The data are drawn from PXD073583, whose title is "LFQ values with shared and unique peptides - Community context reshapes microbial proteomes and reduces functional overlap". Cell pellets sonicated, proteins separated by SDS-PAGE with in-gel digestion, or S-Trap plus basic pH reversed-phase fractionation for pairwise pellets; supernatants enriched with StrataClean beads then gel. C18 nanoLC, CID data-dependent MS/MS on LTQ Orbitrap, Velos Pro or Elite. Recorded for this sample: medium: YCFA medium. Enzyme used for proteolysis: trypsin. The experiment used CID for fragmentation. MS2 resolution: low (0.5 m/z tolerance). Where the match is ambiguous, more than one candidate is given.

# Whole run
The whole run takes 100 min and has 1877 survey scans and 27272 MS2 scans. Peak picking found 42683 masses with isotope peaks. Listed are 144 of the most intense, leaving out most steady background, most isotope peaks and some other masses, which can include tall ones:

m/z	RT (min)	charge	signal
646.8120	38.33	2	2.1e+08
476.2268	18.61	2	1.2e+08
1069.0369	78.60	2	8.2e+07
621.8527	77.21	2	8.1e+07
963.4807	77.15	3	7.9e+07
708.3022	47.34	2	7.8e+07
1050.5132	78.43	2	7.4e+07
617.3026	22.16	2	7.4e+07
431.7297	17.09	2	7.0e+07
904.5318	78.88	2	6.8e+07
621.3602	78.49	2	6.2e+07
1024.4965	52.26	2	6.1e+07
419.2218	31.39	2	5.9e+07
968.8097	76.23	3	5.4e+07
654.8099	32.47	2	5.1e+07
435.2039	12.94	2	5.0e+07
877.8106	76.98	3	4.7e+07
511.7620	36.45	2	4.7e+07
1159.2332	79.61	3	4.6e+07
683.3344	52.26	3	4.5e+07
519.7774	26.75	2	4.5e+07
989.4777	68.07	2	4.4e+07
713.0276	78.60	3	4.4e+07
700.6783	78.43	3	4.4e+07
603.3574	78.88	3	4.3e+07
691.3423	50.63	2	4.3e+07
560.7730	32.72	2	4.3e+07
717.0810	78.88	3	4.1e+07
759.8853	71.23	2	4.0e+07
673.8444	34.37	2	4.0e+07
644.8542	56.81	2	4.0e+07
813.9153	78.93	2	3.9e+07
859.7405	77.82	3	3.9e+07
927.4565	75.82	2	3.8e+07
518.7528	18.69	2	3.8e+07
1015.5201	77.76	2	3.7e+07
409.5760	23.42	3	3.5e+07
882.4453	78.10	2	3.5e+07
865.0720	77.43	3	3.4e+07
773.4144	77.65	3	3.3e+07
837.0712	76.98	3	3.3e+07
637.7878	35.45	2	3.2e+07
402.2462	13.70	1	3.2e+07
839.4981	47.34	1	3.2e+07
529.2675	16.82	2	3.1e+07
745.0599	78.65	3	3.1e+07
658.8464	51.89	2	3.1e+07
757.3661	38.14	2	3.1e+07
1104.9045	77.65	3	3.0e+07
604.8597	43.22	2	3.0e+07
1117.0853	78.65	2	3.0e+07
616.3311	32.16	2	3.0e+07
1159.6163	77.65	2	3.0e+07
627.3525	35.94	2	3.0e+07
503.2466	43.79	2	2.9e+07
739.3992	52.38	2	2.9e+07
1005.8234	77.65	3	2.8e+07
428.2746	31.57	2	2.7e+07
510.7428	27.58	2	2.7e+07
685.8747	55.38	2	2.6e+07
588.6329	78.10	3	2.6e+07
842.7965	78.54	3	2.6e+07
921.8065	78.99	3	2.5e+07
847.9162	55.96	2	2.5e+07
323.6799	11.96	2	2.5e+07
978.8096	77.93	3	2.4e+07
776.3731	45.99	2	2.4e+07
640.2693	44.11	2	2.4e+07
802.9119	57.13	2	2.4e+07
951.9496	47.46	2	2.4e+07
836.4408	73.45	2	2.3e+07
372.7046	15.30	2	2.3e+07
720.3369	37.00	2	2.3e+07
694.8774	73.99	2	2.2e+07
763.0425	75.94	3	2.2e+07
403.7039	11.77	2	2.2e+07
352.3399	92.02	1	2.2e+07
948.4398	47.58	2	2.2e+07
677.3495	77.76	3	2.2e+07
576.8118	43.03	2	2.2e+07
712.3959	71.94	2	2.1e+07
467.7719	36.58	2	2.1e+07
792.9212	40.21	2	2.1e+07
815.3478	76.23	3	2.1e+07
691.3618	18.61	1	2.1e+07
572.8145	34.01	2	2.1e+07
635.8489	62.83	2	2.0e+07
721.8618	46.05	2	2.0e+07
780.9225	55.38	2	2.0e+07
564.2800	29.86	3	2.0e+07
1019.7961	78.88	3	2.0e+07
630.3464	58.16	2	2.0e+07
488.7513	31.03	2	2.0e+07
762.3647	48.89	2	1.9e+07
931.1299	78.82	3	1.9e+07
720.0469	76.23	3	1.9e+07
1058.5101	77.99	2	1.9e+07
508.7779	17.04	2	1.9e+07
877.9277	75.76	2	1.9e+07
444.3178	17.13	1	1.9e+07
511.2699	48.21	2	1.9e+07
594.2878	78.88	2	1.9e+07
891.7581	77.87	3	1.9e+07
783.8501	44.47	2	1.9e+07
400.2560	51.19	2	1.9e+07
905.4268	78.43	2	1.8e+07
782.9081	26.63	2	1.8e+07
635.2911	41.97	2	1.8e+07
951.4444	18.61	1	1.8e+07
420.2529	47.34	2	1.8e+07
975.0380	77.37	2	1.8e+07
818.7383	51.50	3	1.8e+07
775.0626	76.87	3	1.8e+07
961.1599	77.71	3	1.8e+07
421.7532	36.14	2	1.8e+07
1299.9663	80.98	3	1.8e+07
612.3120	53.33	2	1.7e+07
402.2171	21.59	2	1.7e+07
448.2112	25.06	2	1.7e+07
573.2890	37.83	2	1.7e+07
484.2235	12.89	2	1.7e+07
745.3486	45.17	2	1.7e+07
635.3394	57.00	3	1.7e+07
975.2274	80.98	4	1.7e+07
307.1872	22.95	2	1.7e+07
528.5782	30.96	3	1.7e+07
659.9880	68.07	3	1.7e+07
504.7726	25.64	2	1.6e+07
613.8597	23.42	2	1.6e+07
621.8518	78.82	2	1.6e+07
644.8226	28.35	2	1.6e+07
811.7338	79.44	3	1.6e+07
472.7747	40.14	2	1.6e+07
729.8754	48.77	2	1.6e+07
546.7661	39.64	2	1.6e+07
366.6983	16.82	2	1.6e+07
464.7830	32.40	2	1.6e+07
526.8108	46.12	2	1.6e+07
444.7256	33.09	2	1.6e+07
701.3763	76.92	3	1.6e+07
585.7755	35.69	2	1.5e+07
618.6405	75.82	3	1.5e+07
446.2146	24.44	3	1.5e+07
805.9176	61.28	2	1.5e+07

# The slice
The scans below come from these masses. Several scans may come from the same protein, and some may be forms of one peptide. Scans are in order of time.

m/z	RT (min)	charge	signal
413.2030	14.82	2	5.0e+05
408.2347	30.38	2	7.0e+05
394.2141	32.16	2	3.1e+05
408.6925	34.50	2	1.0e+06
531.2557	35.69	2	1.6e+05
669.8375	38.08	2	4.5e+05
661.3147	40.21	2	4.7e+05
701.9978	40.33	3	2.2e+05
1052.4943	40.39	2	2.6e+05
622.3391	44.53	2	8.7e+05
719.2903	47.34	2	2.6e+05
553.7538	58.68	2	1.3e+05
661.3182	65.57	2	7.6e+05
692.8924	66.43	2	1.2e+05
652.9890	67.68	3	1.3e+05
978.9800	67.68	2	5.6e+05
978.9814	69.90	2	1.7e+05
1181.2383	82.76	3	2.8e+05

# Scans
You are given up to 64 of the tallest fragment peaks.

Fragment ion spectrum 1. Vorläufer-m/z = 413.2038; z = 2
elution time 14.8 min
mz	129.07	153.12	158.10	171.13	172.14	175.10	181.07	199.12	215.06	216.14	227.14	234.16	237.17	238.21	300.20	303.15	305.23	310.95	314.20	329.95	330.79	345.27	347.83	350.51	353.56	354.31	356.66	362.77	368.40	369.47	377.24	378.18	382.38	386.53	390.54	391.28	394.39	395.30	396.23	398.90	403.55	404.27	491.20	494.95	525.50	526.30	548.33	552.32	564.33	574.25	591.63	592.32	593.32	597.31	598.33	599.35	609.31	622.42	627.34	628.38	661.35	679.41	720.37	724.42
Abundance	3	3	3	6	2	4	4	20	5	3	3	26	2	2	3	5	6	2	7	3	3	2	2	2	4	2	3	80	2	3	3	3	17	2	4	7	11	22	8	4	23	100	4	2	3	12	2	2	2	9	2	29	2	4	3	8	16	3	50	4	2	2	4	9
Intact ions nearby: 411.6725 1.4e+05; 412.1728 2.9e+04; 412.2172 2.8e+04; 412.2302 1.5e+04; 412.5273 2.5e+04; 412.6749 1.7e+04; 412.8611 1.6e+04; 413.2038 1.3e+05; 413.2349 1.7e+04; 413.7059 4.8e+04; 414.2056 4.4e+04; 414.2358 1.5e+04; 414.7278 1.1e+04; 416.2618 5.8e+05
ID: TPTYESK
Confidence in the match: very high
Not ruled out: none found
Protein: non-reducing end alpha-L-arabinofuranosidase (SAMN02745229_03265, A0A1M6C3N9, Butyrivibrio fibrisolvens)
Peak identities: y2 (234.16); y4 (526.30); y5 (627.34); y6 (724.42); y6 2+ (362.77); b2 (199.12); b3 (300.20); b5 (592.32); b6 (679.41); y5-H2O (609.31); b2-H2O (181.07); b5-H2O (574.25); b6-H2O (661.35); a2 (171.13); a5 (564.33); prec-H2O 2+ (404.27); b5 isotope (593.32); y5 isotope (628.38)

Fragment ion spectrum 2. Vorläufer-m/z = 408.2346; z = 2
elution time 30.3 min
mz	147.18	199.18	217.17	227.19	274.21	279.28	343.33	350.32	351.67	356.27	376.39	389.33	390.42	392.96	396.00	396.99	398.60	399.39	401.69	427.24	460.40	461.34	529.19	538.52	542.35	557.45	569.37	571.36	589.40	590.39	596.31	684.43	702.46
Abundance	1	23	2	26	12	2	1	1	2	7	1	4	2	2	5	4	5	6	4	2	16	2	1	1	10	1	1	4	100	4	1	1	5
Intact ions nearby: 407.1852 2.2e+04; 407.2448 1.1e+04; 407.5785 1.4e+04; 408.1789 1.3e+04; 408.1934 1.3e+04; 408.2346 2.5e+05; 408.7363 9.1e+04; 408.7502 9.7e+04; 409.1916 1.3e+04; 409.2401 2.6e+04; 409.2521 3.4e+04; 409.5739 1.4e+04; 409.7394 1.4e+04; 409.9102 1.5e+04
ID: LLEADVR
Confidence in the match: very high
Not ruled out: none found
Protein: Argininosuccinate lyase (argH, A0A1M5PM04, Butyrivibrio fibrisolvens)
Peak identities: y2 (274.21); y3 (389.33); y4 (460.40); y5 (589.40); y6 (702.46); b2 (227.19); b3 (356.27); b5 (542.35); y5-H2O (571.36); a2 (199.18); y4 isotope (461.34); y5 isotope (590.39)

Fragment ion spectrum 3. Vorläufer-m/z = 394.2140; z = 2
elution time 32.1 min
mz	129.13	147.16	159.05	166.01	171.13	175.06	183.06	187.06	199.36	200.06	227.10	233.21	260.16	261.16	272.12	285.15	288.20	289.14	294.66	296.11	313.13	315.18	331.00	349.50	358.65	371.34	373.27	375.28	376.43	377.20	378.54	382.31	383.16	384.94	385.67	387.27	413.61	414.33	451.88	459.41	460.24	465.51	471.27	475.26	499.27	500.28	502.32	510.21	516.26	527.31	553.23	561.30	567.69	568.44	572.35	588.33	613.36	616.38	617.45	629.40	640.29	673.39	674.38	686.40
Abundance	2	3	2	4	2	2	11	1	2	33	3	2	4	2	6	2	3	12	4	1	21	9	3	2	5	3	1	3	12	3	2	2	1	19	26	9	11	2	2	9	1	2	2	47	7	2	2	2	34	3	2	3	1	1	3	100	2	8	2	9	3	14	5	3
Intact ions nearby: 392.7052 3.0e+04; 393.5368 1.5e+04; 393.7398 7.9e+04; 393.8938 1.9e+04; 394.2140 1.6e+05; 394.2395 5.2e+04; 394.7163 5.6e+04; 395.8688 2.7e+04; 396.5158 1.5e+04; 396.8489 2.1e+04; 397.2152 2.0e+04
ID: AQLWGGR
Confidence in the match: moderate
Not ruled out: none found
Protein: Argininosuccinate lyase (argH, A0A1M5PM04, Butyrivibrio fibrisolvens), if the peptide is right
Peak identities: y1 (175.06); y3 (289.14); y4 (475.26); y5 (588.33); y5 2+ (294.66); y6 2+ (358.65); b2 (200.06); b3 (313.13); b4 (499.27); y3-NH3 (272.12); b2-NH3 (183.06); a4 (471.27); imm. W (159.05); b4 isotope (500.28)

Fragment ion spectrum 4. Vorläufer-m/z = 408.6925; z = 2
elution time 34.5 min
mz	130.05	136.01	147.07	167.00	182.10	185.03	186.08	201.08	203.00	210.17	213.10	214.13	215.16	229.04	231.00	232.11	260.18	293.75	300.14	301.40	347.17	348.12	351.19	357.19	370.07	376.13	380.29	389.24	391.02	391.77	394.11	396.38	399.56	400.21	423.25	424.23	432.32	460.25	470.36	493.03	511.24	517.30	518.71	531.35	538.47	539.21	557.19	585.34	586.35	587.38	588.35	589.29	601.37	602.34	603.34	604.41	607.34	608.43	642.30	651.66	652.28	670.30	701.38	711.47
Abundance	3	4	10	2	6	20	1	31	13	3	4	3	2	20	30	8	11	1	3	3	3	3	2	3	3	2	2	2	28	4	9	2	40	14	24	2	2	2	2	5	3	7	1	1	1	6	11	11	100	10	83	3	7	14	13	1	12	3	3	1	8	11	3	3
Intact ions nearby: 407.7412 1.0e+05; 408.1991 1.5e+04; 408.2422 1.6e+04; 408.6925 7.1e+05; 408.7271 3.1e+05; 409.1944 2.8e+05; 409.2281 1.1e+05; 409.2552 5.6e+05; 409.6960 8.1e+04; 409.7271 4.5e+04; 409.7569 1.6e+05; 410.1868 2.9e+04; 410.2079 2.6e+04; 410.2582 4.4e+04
ID: unidentified

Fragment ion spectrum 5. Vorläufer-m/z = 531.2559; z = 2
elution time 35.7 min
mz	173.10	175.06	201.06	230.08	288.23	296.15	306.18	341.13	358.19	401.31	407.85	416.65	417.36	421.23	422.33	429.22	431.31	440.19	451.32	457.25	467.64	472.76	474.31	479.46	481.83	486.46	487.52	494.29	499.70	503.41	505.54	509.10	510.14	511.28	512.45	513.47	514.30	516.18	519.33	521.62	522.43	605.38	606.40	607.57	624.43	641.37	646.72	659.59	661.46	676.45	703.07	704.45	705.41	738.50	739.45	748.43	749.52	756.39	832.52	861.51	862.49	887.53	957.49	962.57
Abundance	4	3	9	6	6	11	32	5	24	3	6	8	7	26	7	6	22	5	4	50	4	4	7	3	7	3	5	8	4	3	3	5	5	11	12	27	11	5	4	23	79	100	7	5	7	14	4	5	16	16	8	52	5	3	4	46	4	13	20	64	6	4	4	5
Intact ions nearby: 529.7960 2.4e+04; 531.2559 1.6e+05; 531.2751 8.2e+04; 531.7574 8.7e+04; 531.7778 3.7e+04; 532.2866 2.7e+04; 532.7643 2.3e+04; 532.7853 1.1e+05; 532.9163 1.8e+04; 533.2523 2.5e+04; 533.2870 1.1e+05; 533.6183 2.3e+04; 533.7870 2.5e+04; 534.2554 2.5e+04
ID: NDQVALDMR
Confidence in the match: very high
Not ruled out: none found
Protein: Argininosuccinate lyase (argH, A0A1M5PM04, Butyrivibrio fibrisolvens)
Peak identities: y1 (175.06); y2 (306.18); y3 (421.23); y5 (605.38); y6 (704.45); y7 (832.52); y7 2+ (416.65); y8 2+ (474.31); b2 (230.08); b3 (358.19); b4 (457.25); b6 (641.37); b7 (756.39); b8 (887.53); y2-H2O (288.23); b3-NH3 (341.13); b4-NH3 (440.19); b5-NH3 (511.28); b6-NH3 (624.43); b7-NH3 (739.45); a4 (429.22); prec-H2O 2+ (522.43); y3 isotope (422.33); y5 isotope (606.40); y6 isotope (705.41)

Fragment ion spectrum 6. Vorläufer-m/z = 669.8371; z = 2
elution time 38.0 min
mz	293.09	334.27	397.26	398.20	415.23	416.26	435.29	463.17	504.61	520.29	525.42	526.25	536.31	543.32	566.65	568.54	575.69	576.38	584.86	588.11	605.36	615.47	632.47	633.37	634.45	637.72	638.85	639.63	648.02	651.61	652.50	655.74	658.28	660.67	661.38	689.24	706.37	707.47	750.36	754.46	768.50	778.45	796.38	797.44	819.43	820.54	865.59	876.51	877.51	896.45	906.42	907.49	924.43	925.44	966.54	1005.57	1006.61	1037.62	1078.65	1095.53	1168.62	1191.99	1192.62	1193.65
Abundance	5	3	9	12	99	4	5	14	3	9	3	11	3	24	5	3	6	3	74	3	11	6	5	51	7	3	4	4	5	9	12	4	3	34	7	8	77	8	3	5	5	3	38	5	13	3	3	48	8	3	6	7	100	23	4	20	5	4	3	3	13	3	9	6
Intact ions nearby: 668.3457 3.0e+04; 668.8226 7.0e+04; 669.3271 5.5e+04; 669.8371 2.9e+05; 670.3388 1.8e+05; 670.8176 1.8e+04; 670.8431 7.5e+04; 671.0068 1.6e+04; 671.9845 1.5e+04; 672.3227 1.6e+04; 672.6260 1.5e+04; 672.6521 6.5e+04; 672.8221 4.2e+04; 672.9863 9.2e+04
ID: AVYEGIYQPGNK
Confidence in the match: very high
Not ruled out: none found
Protein: non-reducing end alpha-L-arabinofuranosidase (SAMN02745229_03265, A0A1M6C3N9, Butyrivibrio fibrisolvens)
Peak identities: y4 (415.23); y5 (543.32); y6 (706.37); y7 (819.43); y8 (876.51); y9 (1005.57); y10 (1168.62); y10 2+ (584.86); b3 (334.27); b4 (463.17); b5 (520.29); b6 (633.37); b7 (796.38); b8 (924.43); b10 (1078.65); b11 (1192.62); y4-H2O (397.26); y4-NH3 (398.20); y5-NH3 (526.25); b6-H2O (615.47); b7-H2O (778.45); b8-H2O (906.42); b8-NH3 (907.49); a4 (435.29); a6 (605.36); a8 (896.45); prec-H2O 2+ (660.67); y4 isotope (416.26); y6 isotope (707.47); b7 isotope (797.44); y7 isotope (820.54); y8 isotope (877.51); b8 isotope (925.44); y9 isotope (1006.61); b11 isotope (1193.65)

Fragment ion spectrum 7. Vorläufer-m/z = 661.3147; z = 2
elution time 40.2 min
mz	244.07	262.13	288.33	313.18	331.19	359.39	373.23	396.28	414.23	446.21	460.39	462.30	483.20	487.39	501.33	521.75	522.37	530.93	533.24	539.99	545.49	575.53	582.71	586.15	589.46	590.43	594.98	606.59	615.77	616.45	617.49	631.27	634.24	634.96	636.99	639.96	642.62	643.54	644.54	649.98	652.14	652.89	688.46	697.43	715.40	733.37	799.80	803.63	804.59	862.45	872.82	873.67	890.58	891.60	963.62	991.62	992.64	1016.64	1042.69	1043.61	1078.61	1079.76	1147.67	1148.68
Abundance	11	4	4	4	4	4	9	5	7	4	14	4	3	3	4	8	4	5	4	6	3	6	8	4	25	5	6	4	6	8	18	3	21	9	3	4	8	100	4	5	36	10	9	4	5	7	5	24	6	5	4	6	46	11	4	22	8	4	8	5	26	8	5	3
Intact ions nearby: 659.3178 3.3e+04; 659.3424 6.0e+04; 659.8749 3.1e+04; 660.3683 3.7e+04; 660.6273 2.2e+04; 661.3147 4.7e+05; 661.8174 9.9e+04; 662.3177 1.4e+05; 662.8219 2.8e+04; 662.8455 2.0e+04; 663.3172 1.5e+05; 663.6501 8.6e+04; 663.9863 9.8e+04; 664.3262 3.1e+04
ID: DGASTSDVETALR
Confidence in the match: very high
Not ruled out: none found
Protein: Putative ABC transport system permease protein (SAMN02745229_03659, A0A1M6E4X2, Butyrivibrio fibrisolvens)
Peak identities: y2 (288.33); y3 (359.39); y4 (460.39); y5 (589.46); y6 (688.46); y7 (803.63); y8 (890.58); y9 (991.62); y10 (1078.61); y10 2+ (539.99); b3 (244.07); b4 (331.19); b7 (634.24); b8 (733.37); b9 (862.45); b12 (1147.67); b4-H2O (313.18); b5-H2O (414.23); b6-H2O (501.33); b8-H2O (715.40); prec-H2O 2+ (652.14); y5 isotope (590.43); y7 isotope (804.59); y8 isotope (891.60); y9 isotope (992.64); y10 isotope (1079.76); b12 isotope (1148.68)

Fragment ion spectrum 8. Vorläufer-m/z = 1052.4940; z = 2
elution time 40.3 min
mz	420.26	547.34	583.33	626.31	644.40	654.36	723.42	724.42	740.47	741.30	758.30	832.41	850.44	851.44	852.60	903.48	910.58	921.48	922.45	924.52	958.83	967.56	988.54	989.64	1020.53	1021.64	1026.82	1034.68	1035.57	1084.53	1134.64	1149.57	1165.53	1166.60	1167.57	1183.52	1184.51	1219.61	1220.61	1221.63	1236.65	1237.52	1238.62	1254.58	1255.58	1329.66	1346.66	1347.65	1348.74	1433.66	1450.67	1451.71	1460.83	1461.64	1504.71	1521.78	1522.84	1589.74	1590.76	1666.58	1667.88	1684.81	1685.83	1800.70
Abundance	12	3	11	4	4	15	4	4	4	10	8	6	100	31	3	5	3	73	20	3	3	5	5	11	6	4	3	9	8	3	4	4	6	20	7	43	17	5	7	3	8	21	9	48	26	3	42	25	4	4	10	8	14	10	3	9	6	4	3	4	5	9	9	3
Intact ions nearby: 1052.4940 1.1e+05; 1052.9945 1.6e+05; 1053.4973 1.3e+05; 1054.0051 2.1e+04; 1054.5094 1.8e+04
ID: AVNTEENPDNVAPVAYN[Deamidated]GTK
Confidence in the match: high
Not ruled out: none found
Protein: non-reducing end alpha-L-arabinofuranosidase (SAMN02745229_03265, A0A1M6C3N9, Butyrivibrio fibrisolvens)
Peak identities: y4 (420.26); y5 (583.33); y6 (654.36); y8 (850.44); y9 (921.48); y10 (1020.53); y11 (1134.64); y13 (1346.66); y14 (1460.83); y15 (1589.74); y17 2+ (910.58); y18 2+ (967.56); b6 (644.40); b7 (758.30); b10 (1084.53); b11 (1183.52); b12 (1254.58); b14 (1450.67); b15 (1521.78); b16 (1684.81); y8-H2O (832.41); y9-H2O (903.48); y13-NH3 (1329.66); b6-H2O (626.31); b7-H2O (740.47); b7-NH3 (741.30); b11-H2O (1165.53); b11-NH3 (1166.60); b12-H2O (1236.65); b12-NH3 (1237.52); b14-NH3 (1433.66); b15-NH3 (1504.71); b16-NH3 (1667.88); y8 isotope (851.44); y9 isotope (922.45); y10 isotope (1021.64); b11-NH3 isotope (1167.57); b11 isotope (1184.51); b12-NH3 isotope (1238.62); b12 isotope (1255.58); y13 isotope (1347.65); b14 isotope (1451.71); y14 isotope (1461.64); b15 isotope (1522.84); y15 isotope (1590.76); b16 isotope (1685.83)

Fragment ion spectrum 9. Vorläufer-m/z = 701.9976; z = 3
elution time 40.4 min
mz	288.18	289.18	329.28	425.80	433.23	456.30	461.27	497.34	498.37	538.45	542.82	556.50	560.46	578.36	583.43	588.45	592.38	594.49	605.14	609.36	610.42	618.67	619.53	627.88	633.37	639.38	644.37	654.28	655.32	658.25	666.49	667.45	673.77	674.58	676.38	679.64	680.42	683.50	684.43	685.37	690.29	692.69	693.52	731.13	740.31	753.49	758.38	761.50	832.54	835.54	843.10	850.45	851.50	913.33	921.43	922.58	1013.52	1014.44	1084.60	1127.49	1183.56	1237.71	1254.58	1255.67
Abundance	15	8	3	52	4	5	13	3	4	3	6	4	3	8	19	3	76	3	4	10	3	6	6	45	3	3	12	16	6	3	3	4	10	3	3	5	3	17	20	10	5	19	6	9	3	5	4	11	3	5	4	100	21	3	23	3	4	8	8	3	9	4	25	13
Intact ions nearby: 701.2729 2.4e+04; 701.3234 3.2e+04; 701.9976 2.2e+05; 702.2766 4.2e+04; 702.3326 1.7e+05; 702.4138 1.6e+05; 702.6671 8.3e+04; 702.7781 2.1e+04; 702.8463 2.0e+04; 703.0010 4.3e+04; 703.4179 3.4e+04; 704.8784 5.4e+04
Same neutral mass as scan 8, at another charge and at about the same time. Recurring here: scan 8's b6, b7, b10, b11, b12, y6, y8 and y9.
ID: AVNTEENPDNVAPVAYN[Deamidated]GTK
Confidence in the match: high
Not ruled out: none found
Protein: non-reducing end alpha-L-arabinofuranosidase (SAMN02745229_03265, A0A1M6C3N9, Butyrivibrio fibrisolvens)
Peak identities: y6 (654.28); y7 (753.49); y8 (850.45); y8 2+ (425.80); y9 (921.43); y9 2+ (461.27); y13 2+ (673.77); y14 2+ (731.13); b6 (644.37); b7 (758.38); b10 (1084.60); b10 2+ (542.82); b11 (1183.56); b11 2+ (592.38); b12 (1254.58); b12 2+ (627.88); b13 2+ (676.38); b15 2+ (761.50); b16 2+ (843.10); y3-NH3 (288.18); y8-H2O (832.54); b5-H2O (497.34); b7-H2O (740.31); y5 or b11-H2O 2+ (583.43); y6 isotope (655.32); y8 isotope (851.50); y9 isotope (922.58); b12 isotope (1255.67)

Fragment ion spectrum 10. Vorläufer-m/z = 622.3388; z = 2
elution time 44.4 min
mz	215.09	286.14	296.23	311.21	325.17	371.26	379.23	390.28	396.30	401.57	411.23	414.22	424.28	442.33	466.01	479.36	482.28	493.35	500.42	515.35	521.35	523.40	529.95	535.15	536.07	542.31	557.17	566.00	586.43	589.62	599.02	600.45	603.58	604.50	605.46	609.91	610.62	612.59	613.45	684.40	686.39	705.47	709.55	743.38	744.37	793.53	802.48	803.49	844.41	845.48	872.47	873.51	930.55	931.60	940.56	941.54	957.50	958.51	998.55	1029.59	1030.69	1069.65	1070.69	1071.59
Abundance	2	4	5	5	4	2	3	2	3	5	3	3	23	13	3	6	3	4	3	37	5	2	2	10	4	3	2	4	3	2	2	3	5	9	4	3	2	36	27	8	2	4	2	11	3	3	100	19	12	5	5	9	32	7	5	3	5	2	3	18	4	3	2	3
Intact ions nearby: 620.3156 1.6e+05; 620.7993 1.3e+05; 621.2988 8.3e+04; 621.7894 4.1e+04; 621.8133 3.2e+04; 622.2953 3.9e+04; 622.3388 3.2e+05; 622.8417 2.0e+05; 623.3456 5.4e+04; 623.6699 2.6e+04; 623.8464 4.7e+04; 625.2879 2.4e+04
ID: LTVGAPGIGAMEK
Confidence in the match: very high
Not ruled out: none found
Protein: Argininosuccinate lyase (argH, A0A1M5PM04, Butyrivibrio fibrisolvens)
Peak identities: y5 (535.15); y7 (705.47); y8 (802.48); y9 (873.51); y10 (930.55); y11 (1029.59); y11 2+ (515.35); b4 (371.26); b5 (442.33); b8 (709.55); y3-NH3 (390.28); b3-H2O (296.23); b5-H2O (424.28); b6-H2O (521.35); a11 (940.56); a12 (1069.65); y5 isotope (536.07); y8 isotope (803.49); y10 isotope (931.60); y11 isotope (1030.69)

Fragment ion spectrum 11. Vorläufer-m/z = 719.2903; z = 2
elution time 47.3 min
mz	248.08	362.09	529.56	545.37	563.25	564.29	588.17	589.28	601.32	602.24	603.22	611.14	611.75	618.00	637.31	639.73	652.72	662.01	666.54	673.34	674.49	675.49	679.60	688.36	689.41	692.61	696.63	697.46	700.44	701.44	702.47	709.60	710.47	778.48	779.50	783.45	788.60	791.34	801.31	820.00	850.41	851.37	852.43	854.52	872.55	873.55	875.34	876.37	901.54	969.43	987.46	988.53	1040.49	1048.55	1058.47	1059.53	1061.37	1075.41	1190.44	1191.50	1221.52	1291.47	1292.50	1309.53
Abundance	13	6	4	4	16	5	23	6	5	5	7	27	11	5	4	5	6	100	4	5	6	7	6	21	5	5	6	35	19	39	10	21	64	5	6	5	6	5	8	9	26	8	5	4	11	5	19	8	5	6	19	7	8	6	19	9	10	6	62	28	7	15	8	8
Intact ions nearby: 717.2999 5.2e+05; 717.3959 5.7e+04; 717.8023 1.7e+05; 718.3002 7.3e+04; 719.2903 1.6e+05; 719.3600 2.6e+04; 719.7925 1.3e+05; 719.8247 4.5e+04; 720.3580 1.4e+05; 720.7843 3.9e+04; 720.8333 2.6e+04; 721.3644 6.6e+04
ID: none found

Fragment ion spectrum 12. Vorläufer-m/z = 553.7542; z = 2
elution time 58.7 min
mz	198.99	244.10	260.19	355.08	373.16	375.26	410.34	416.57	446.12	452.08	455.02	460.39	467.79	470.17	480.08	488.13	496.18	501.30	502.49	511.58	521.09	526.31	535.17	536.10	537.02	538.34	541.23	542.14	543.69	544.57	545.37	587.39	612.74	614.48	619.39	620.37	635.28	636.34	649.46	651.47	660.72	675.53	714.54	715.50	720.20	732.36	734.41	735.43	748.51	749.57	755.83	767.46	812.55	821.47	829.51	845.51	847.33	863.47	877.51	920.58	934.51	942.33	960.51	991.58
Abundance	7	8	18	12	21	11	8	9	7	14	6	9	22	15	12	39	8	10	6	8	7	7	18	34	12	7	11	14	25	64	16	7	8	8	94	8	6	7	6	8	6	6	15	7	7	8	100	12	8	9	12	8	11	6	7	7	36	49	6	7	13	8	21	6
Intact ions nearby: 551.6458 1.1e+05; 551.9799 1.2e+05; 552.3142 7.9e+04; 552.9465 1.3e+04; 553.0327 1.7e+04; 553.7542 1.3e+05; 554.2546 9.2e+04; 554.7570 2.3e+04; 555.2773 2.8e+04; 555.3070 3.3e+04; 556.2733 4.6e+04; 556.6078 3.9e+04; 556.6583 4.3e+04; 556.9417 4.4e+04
ID: N[Deamidated]GAEDPFDIK
Confidence in the match: very high
Not ruled out: none found
Protein: non-reducing end alpha-L-arabinofuranosidase (SAMN02745229_03265, A0A1M6C3N9, Butyrivibrio fibrisolvens)
Peak identities: y2 (260.19); y3 (375.26); y5 (619.39); y6 (734.41); y7 (863.47); y8 (934.51); y8 2+ (467.79); y9 (991.58); b3 (244.10); b4 (373.16); b5 (488.13); b7 (732.36); b8 (847.33); b9 (960.51); y7-H2O (845.51); b4-H2O (355.08); b5-H2O (470.17); b9-H2O (942.33); prec-H2O 2+ (544.57); y5 isotope (620.37); y6 isotope (735.43)

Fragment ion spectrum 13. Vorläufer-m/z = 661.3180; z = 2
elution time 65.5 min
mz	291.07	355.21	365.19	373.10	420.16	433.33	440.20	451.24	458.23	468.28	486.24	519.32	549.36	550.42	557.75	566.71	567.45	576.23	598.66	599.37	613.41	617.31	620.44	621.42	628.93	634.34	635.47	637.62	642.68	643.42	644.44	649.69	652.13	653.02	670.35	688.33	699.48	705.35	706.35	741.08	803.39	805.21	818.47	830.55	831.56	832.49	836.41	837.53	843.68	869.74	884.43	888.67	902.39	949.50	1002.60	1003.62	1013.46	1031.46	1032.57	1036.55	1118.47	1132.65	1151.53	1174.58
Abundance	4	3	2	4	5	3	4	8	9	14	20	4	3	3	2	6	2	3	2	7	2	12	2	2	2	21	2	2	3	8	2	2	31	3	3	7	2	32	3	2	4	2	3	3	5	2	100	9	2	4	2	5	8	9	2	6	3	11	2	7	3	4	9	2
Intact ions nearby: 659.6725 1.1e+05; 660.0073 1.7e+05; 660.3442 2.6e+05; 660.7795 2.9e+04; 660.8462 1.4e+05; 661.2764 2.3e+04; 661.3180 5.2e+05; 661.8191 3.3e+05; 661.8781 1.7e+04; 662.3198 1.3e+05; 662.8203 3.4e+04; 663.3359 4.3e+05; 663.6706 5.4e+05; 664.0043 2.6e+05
ID: GLDSIMADVESGK
Confidence in the match: very high
Not ruled out: none found
Protein: Argininosuccinate lyase (argH, A0A1M5PM04, Butyrivibrio fibrisolvens)
Peak identities: y3 (291.07); y4 (420.16); y5 (519.32); y6 (634.34); y7 (705.35); y8 (836.41); y9 (949.50); y10 (1036.55); y11 (1151.53); y11 2+ (576.23); b4 (373.10); b5 (486.24); b6 (617.31); b8 (803.39); b9 (902.39); b10 (1031.46); b11 (1118.47); y8-H2O (818.47); b4-H2O (355.21); b5-H2O (468.28); b6-H2O (599.37); b7-H2O (670.35); b9-H2O (884.43); b10-H2O (1013.46); a5 (458.23); prec-H2O 2+ (652.13); y6 isotope (635.47); y7 isotope (706.35); y8 isotope (837.53); b10 isotope (1032.57)

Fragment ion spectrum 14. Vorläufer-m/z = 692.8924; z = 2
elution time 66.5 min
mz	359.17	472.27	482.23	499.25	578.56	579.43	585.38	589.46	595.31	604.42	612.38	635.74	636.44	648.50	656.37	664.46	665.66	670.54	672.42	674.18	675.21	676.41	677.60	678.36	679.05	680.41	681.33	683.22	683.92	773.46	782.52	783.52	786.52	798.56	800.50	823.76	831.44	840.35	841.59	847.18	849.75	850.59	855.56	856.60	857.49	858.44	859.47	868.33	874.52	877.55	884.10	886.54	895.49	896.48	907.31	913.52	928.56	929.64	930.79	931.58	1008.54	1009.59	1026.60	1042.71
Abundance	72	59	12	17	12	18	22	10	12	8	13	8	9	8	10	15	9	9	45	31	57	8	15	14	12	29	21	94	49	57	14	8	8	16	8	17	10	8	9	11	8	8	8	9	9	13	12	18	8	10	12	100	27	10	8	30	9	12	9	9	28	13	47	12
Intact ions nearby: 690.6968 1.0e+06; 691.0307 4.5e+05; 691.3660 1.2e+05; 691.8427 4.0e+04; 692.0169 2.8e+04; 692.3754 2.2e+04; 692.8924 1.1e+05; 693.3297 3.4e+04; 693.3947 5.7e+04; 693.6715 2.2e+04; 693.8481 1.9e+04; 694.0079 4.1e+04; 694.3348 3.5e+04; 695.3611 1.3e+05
ID: LDNGVLTSILPSR
Confidence in the match: very high
Not ruled out: none found
Protein: non-reducing end alpha-L-arabinofuranosidase (SAMN02745229_03265, A0A1M6C3N9, Butyrivibrio fibrisolvens)
Peak identities: y3 (359.17); y4 (472.27); y5 (585.38); y6 (672.42); y7 (773.46); y8 (886.54); y10 (1042.71); y12 2+ (636.44); b5 (499.25); b6 (612.38); b8 (800.50); b9 (913.52); b10 (1026.60); b5-NH3 (482.23); b6-NH3 (595.31); b9-H2O (895.49); b10-H2O (1008.54); prec-H2O 2+ (683.92)

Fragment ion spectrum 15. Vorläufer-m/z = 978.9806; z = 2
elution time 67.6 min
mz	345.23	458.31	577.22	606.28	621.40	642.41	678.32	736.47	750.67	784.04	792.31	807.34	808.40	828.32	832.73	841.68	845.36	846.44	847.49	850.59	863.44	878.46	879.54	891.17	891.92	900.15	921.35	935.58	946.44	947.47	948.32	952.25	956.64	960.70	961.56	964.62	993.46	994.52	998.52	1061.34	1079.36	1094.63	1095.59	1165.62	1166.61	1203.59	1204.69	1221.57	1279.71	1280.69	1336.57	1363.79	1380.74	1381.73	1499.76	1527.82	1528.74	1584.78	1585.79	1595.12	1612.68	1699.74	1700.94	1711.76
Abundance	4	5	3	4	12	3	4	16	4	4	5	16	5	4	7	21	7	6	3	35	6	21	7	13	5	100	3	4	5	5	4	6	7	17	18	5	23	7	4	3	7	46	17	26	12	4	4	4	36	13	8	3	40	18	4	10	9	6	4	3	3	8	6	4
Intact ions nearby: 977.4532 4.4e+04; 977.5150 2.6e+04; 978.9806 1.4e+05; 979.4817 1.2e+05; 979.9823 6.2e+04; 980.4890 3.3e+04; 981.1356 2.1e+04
ID: SAVN[Deamidated]GFTNATDAADYLVVK
Confidence in the match: high
Not ruled out: none found
Protein: Argininosuccinate lyase (argH, A0A1M5PM04, Butyrivibrio fibrisolvens)
Peak identities: y4 (458.31); y5 (621.40); y6 (736.47); y7 (807.34); y8 (878.46); y9 (993.46); y10 (1094.63); y11 (1165.62); y12 (1279.71); y13 (1380.74); y14 (1527.82); y15 (1584.78); y16 (1699.74); y16 2+ (850.59); y17 2+ (900.15); y18 2+ (935.58); b6 (577.22); b7 (678.32); b8 (792.31); b9 (863.44); b11 (1079.36); b13 (1221.57); b14 (1336.57); b15 (1499.76); b16 (1612.68); b17 (1711.76); y16-H2O 2+ (841.68); y17-H2O 2+ (891.17); b9-H2O (845.36); b10-H2O (946.44); b10-NH3 (947.47); b13-H2O (1203.59); y7 isotope (808.40); y8 isotope (879.54); b10-NH3 isotope (948.32); y9 isotope (994.52); y10 isotope (1095.59); y11 isotope (1166.61); y12 isotope (1280.69); y13 isotope (1381.73); y14 isotope (1528.74); y15 isotope (1585.79); y16 isotope (1700.94)

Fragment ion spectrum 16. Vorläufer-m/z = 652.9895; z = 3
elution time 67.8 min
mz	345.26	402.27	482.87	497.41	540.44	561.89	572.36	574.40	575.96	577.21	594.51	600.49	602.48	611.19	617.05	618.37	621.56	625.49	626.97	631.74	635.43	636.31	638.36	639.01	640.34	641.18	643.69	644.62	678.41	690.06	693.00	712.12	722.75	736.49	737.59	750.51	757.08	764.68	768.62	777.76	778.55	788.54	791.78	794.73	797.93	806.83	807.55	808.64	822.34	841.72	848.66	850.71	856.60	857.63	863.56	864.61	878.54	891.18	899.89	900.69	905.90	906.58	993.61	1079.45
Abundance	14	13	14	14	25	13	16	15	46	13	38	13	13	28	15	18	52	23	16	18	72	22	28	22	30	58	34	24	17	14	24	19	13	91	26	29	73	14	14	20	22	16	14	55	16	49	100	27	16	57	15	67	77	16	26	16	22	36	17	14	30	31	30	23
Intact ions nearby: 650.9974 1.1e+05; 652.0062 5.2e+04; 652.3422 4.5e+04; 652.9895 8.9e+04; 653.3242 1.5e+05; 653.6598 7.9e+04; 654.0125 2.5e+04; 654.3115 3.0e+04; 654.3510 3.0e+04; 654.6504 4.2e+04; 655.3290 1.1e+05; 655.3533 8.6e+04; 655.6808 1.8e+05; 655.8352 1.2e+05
Same neutral mass as scan 15, in a different charge state and at about the same time. Recurring here: that scan's b7, b11, y5, y6, y7, y8, y9 and y16 2+.
ID: SAVN[Deamidated]GFTNATDAADYLVVK
Confidence in the match: high
Not ruled out: none found
Protein: Argininosuccinate lyase (argH, A0A1M5PM04, Butyrivibrio fibrisolvens)
Peak identities: y5 (621.56); y6 (736.49); y7 (807.55); y8 (878.54); y9 (993.61); y9 2+ (497.41); y12 2+ (640.34); y14 2+ (764.68); y16 2+ (850.71); b7 (678.41); b10 2+ (482.87); b11 (1079.45); b11 2+ (540.44); b12 2+ (575.96); b15 2+ (750.51); b16 2+ (806.83); b17 2+ (856.60); b13-H2O 2+ (602.48); b16-H2O 2+ (797.93); a5 (402.27); y3 or a4 (345.26); y6 isotope (737.59); y7 isotope (808.64)

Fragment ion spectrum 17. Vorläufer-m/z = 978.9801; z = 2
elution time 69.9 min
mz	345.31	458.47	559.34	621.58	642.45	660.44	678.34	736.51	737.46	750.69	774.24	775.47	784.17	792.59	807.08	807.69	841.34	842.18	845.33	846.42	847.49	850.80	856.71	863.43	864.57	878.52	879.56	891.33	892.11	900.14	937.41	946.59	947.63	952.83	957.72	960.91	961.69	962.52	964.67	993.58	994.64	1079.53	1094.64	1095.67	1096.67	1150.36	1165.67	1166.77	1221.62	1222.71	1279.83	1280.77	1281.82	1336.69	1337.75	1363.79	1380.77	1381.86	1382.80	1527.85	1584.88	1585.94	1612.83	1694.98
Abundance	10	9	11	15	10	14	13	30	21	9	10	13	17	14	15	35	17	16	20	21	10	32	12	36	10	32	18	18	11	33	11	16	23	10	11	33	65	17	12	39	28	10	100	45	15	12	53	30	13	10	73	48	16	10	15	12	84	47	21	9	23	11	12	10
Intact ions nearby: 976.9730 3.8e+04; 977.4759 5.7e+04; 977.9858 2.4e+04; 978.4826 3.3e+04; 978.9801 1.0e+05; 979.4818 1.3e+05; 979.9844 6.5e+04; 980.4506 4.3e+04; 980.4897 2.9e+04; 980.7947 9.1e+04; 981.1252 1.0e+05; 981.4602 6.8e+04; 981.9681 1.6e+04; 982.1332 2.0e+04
The same precursor as scan 15, but 2 min later. Shared peaks include scan 15's y10, y11, y12, y13, y14, y15, y16 2+ and y17 2+.
ID: SAVN[Deamidated]GFTNATDAADYLVVK
Confidence in the match: high
Not ruled out: none found
Protein: Argininosuccinate lyase (argH, A0A1M5PM04, Butyrivibrio fibrisolvens)
Peak identities: y3 (345.31); y4 (458.47); y5 (621.58); y6 (736.51); y7 (807.69); y8 (878.52); y9 (993.58); y10 (1094.64); y11 (1165.67); y12 (1279.83); y13 (1380.77); y14 (1527.85); y15 (1584.88); y16 2+ (850.80); y17 2+ (900.14); b7 (678.34); b9 (863.43); b11 (1079.53); b13 (1221.62); b14 (1336.69); b16 (1612.83); b6-H2O (559.34); b7-H2O (660.44); b8-NH3 (775.47); b9-NH3 (846.42); b9-NH3 isotope (847.49); b9 isotope (864.57); y8 isotope (879.56); y9 isotope (994.64); y10 isotope (1095.67); y11 isotope (1166.77); b13 isotope (1222.71); y12 isotope (1280.77); y13 isotope (1381.86); y15 isotope (1585.94)

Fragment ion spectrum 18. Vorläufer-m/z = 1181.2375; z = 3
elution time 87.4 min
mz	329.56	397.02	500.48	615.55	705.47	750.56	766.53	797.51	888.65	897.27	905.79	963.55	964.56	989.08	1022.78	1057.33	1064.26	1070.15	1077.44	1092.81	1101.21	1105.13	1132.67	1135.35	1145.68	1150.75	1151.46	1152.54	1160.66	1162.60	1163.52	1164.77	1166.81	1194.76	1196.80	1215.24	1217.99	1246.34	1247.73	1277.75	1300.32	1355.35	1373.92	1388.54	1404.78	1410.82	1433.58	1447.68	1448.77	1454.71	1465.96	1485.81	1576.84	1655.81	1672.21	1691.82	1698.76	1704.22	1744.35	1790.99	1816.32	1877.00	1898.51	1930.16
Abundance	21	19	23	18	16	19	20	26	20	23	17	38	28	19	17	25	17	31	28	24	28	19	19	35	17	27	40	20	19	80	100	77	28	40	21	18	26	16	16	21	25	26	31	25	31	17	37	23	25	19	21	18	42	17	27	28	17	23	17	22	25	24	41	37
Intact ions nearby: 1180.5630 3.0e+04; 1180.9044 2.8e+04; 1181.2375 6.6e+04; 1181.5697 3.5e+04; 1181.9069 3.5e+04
ID: YTQESSSISEENVPIPSFLWNNLGAVDVTDTK at M+1
Confidence in the match: low
Not ruled out: none found
Peak identities: y11 (1132.67); y17 (1877.00); y21 2+ (1150.75); y22 2+ (1215.24); b13 (1454.71); b25-H2O 2+ (1373.92)

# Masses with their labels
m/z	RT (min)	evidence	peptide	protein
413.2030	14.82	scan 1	TPTYESK	non-reducing end alpha-L-arabinofuranosidase (A0A1M6C3N9)
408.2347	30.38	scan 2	LLEADVR	argH
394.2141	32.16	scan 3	AQLWGGR (uncertain)	argH, if the peptide is right
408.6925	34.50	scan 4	unassigned	-
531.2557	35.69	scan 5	NDQVALDMR	argH
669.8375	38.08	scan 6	AVYEGIYQPGNK	non-reducing end alpha-L-arabinofuranosidase (A0A1M6C3N9)
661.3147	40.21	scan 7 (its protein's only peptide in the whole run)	DGASTSDVETALR	Putative ABC transport system permease protein (A0A1M6E4X2) (rests on one peptide)
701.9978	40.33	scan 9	AVNTEENPDNVAPVAYN[Deamidated]GTK	non-reducing end alpha-L-arabinofuranosidase (A0A1M6C3N9)
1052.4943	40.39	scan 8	AVNTEENPDNVAPVAYN[Deamidated]GTK	non-reducing end alpha-L-arabinofuranosidase (A0A1M6C3N9)
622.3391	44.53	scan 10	LTVGAPGIGAMEK	argH
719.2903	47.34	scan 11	unassigned	-
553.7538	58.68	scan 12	N[Deamidated]GAEDPFDIK	non-reducing end alpha-L-arabinofuranosidase (A0A1M6C3N9)
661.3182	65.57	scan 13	GLDSIMADVESGK	argH
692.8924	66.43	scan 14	LDNGVLTSILPSR	non-reducing end alpha-L-arabinofuranosidase (A0A1M6C3N9)
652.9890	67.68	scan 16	SAVN[Deamidated]GFTNATDAADYLVVK	argH
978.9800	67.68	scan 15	SAVN[Deamidated]GFTNATDAADYLVVK	argH
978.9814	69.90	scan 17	SAVN[Deamidated]GFTNATDAADYLVVK	argH
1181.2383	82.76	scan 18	YTQESSSISEENVPIPSFLWNNLGAVDVTDTK at M+1 (only a guess)	-

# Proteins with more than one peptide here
- Scans 1, 6, 8, 9, 12 and 14: 5 peptides of non-reducing end alpha-L-arabinofuranosidase (SAMN02745229_03265, A0A1M6C3N9, Butyrivibrio fibrisolvens). These scans cover residues 36-47, 161-170, 395-401 and 461-493 of its 502 residues.
- Scans 2, 5, 10, 13, 15, 16 and 17: 5 peptides of Argininosuccinate lyase (argH, A0A1M5PM04, Butyrivibrio fibrisolvens). These scans cover residues 30-36, 62-74, 110-118, 359-377 and 435-447 of its 461 residues. Scan 3 may belong here too.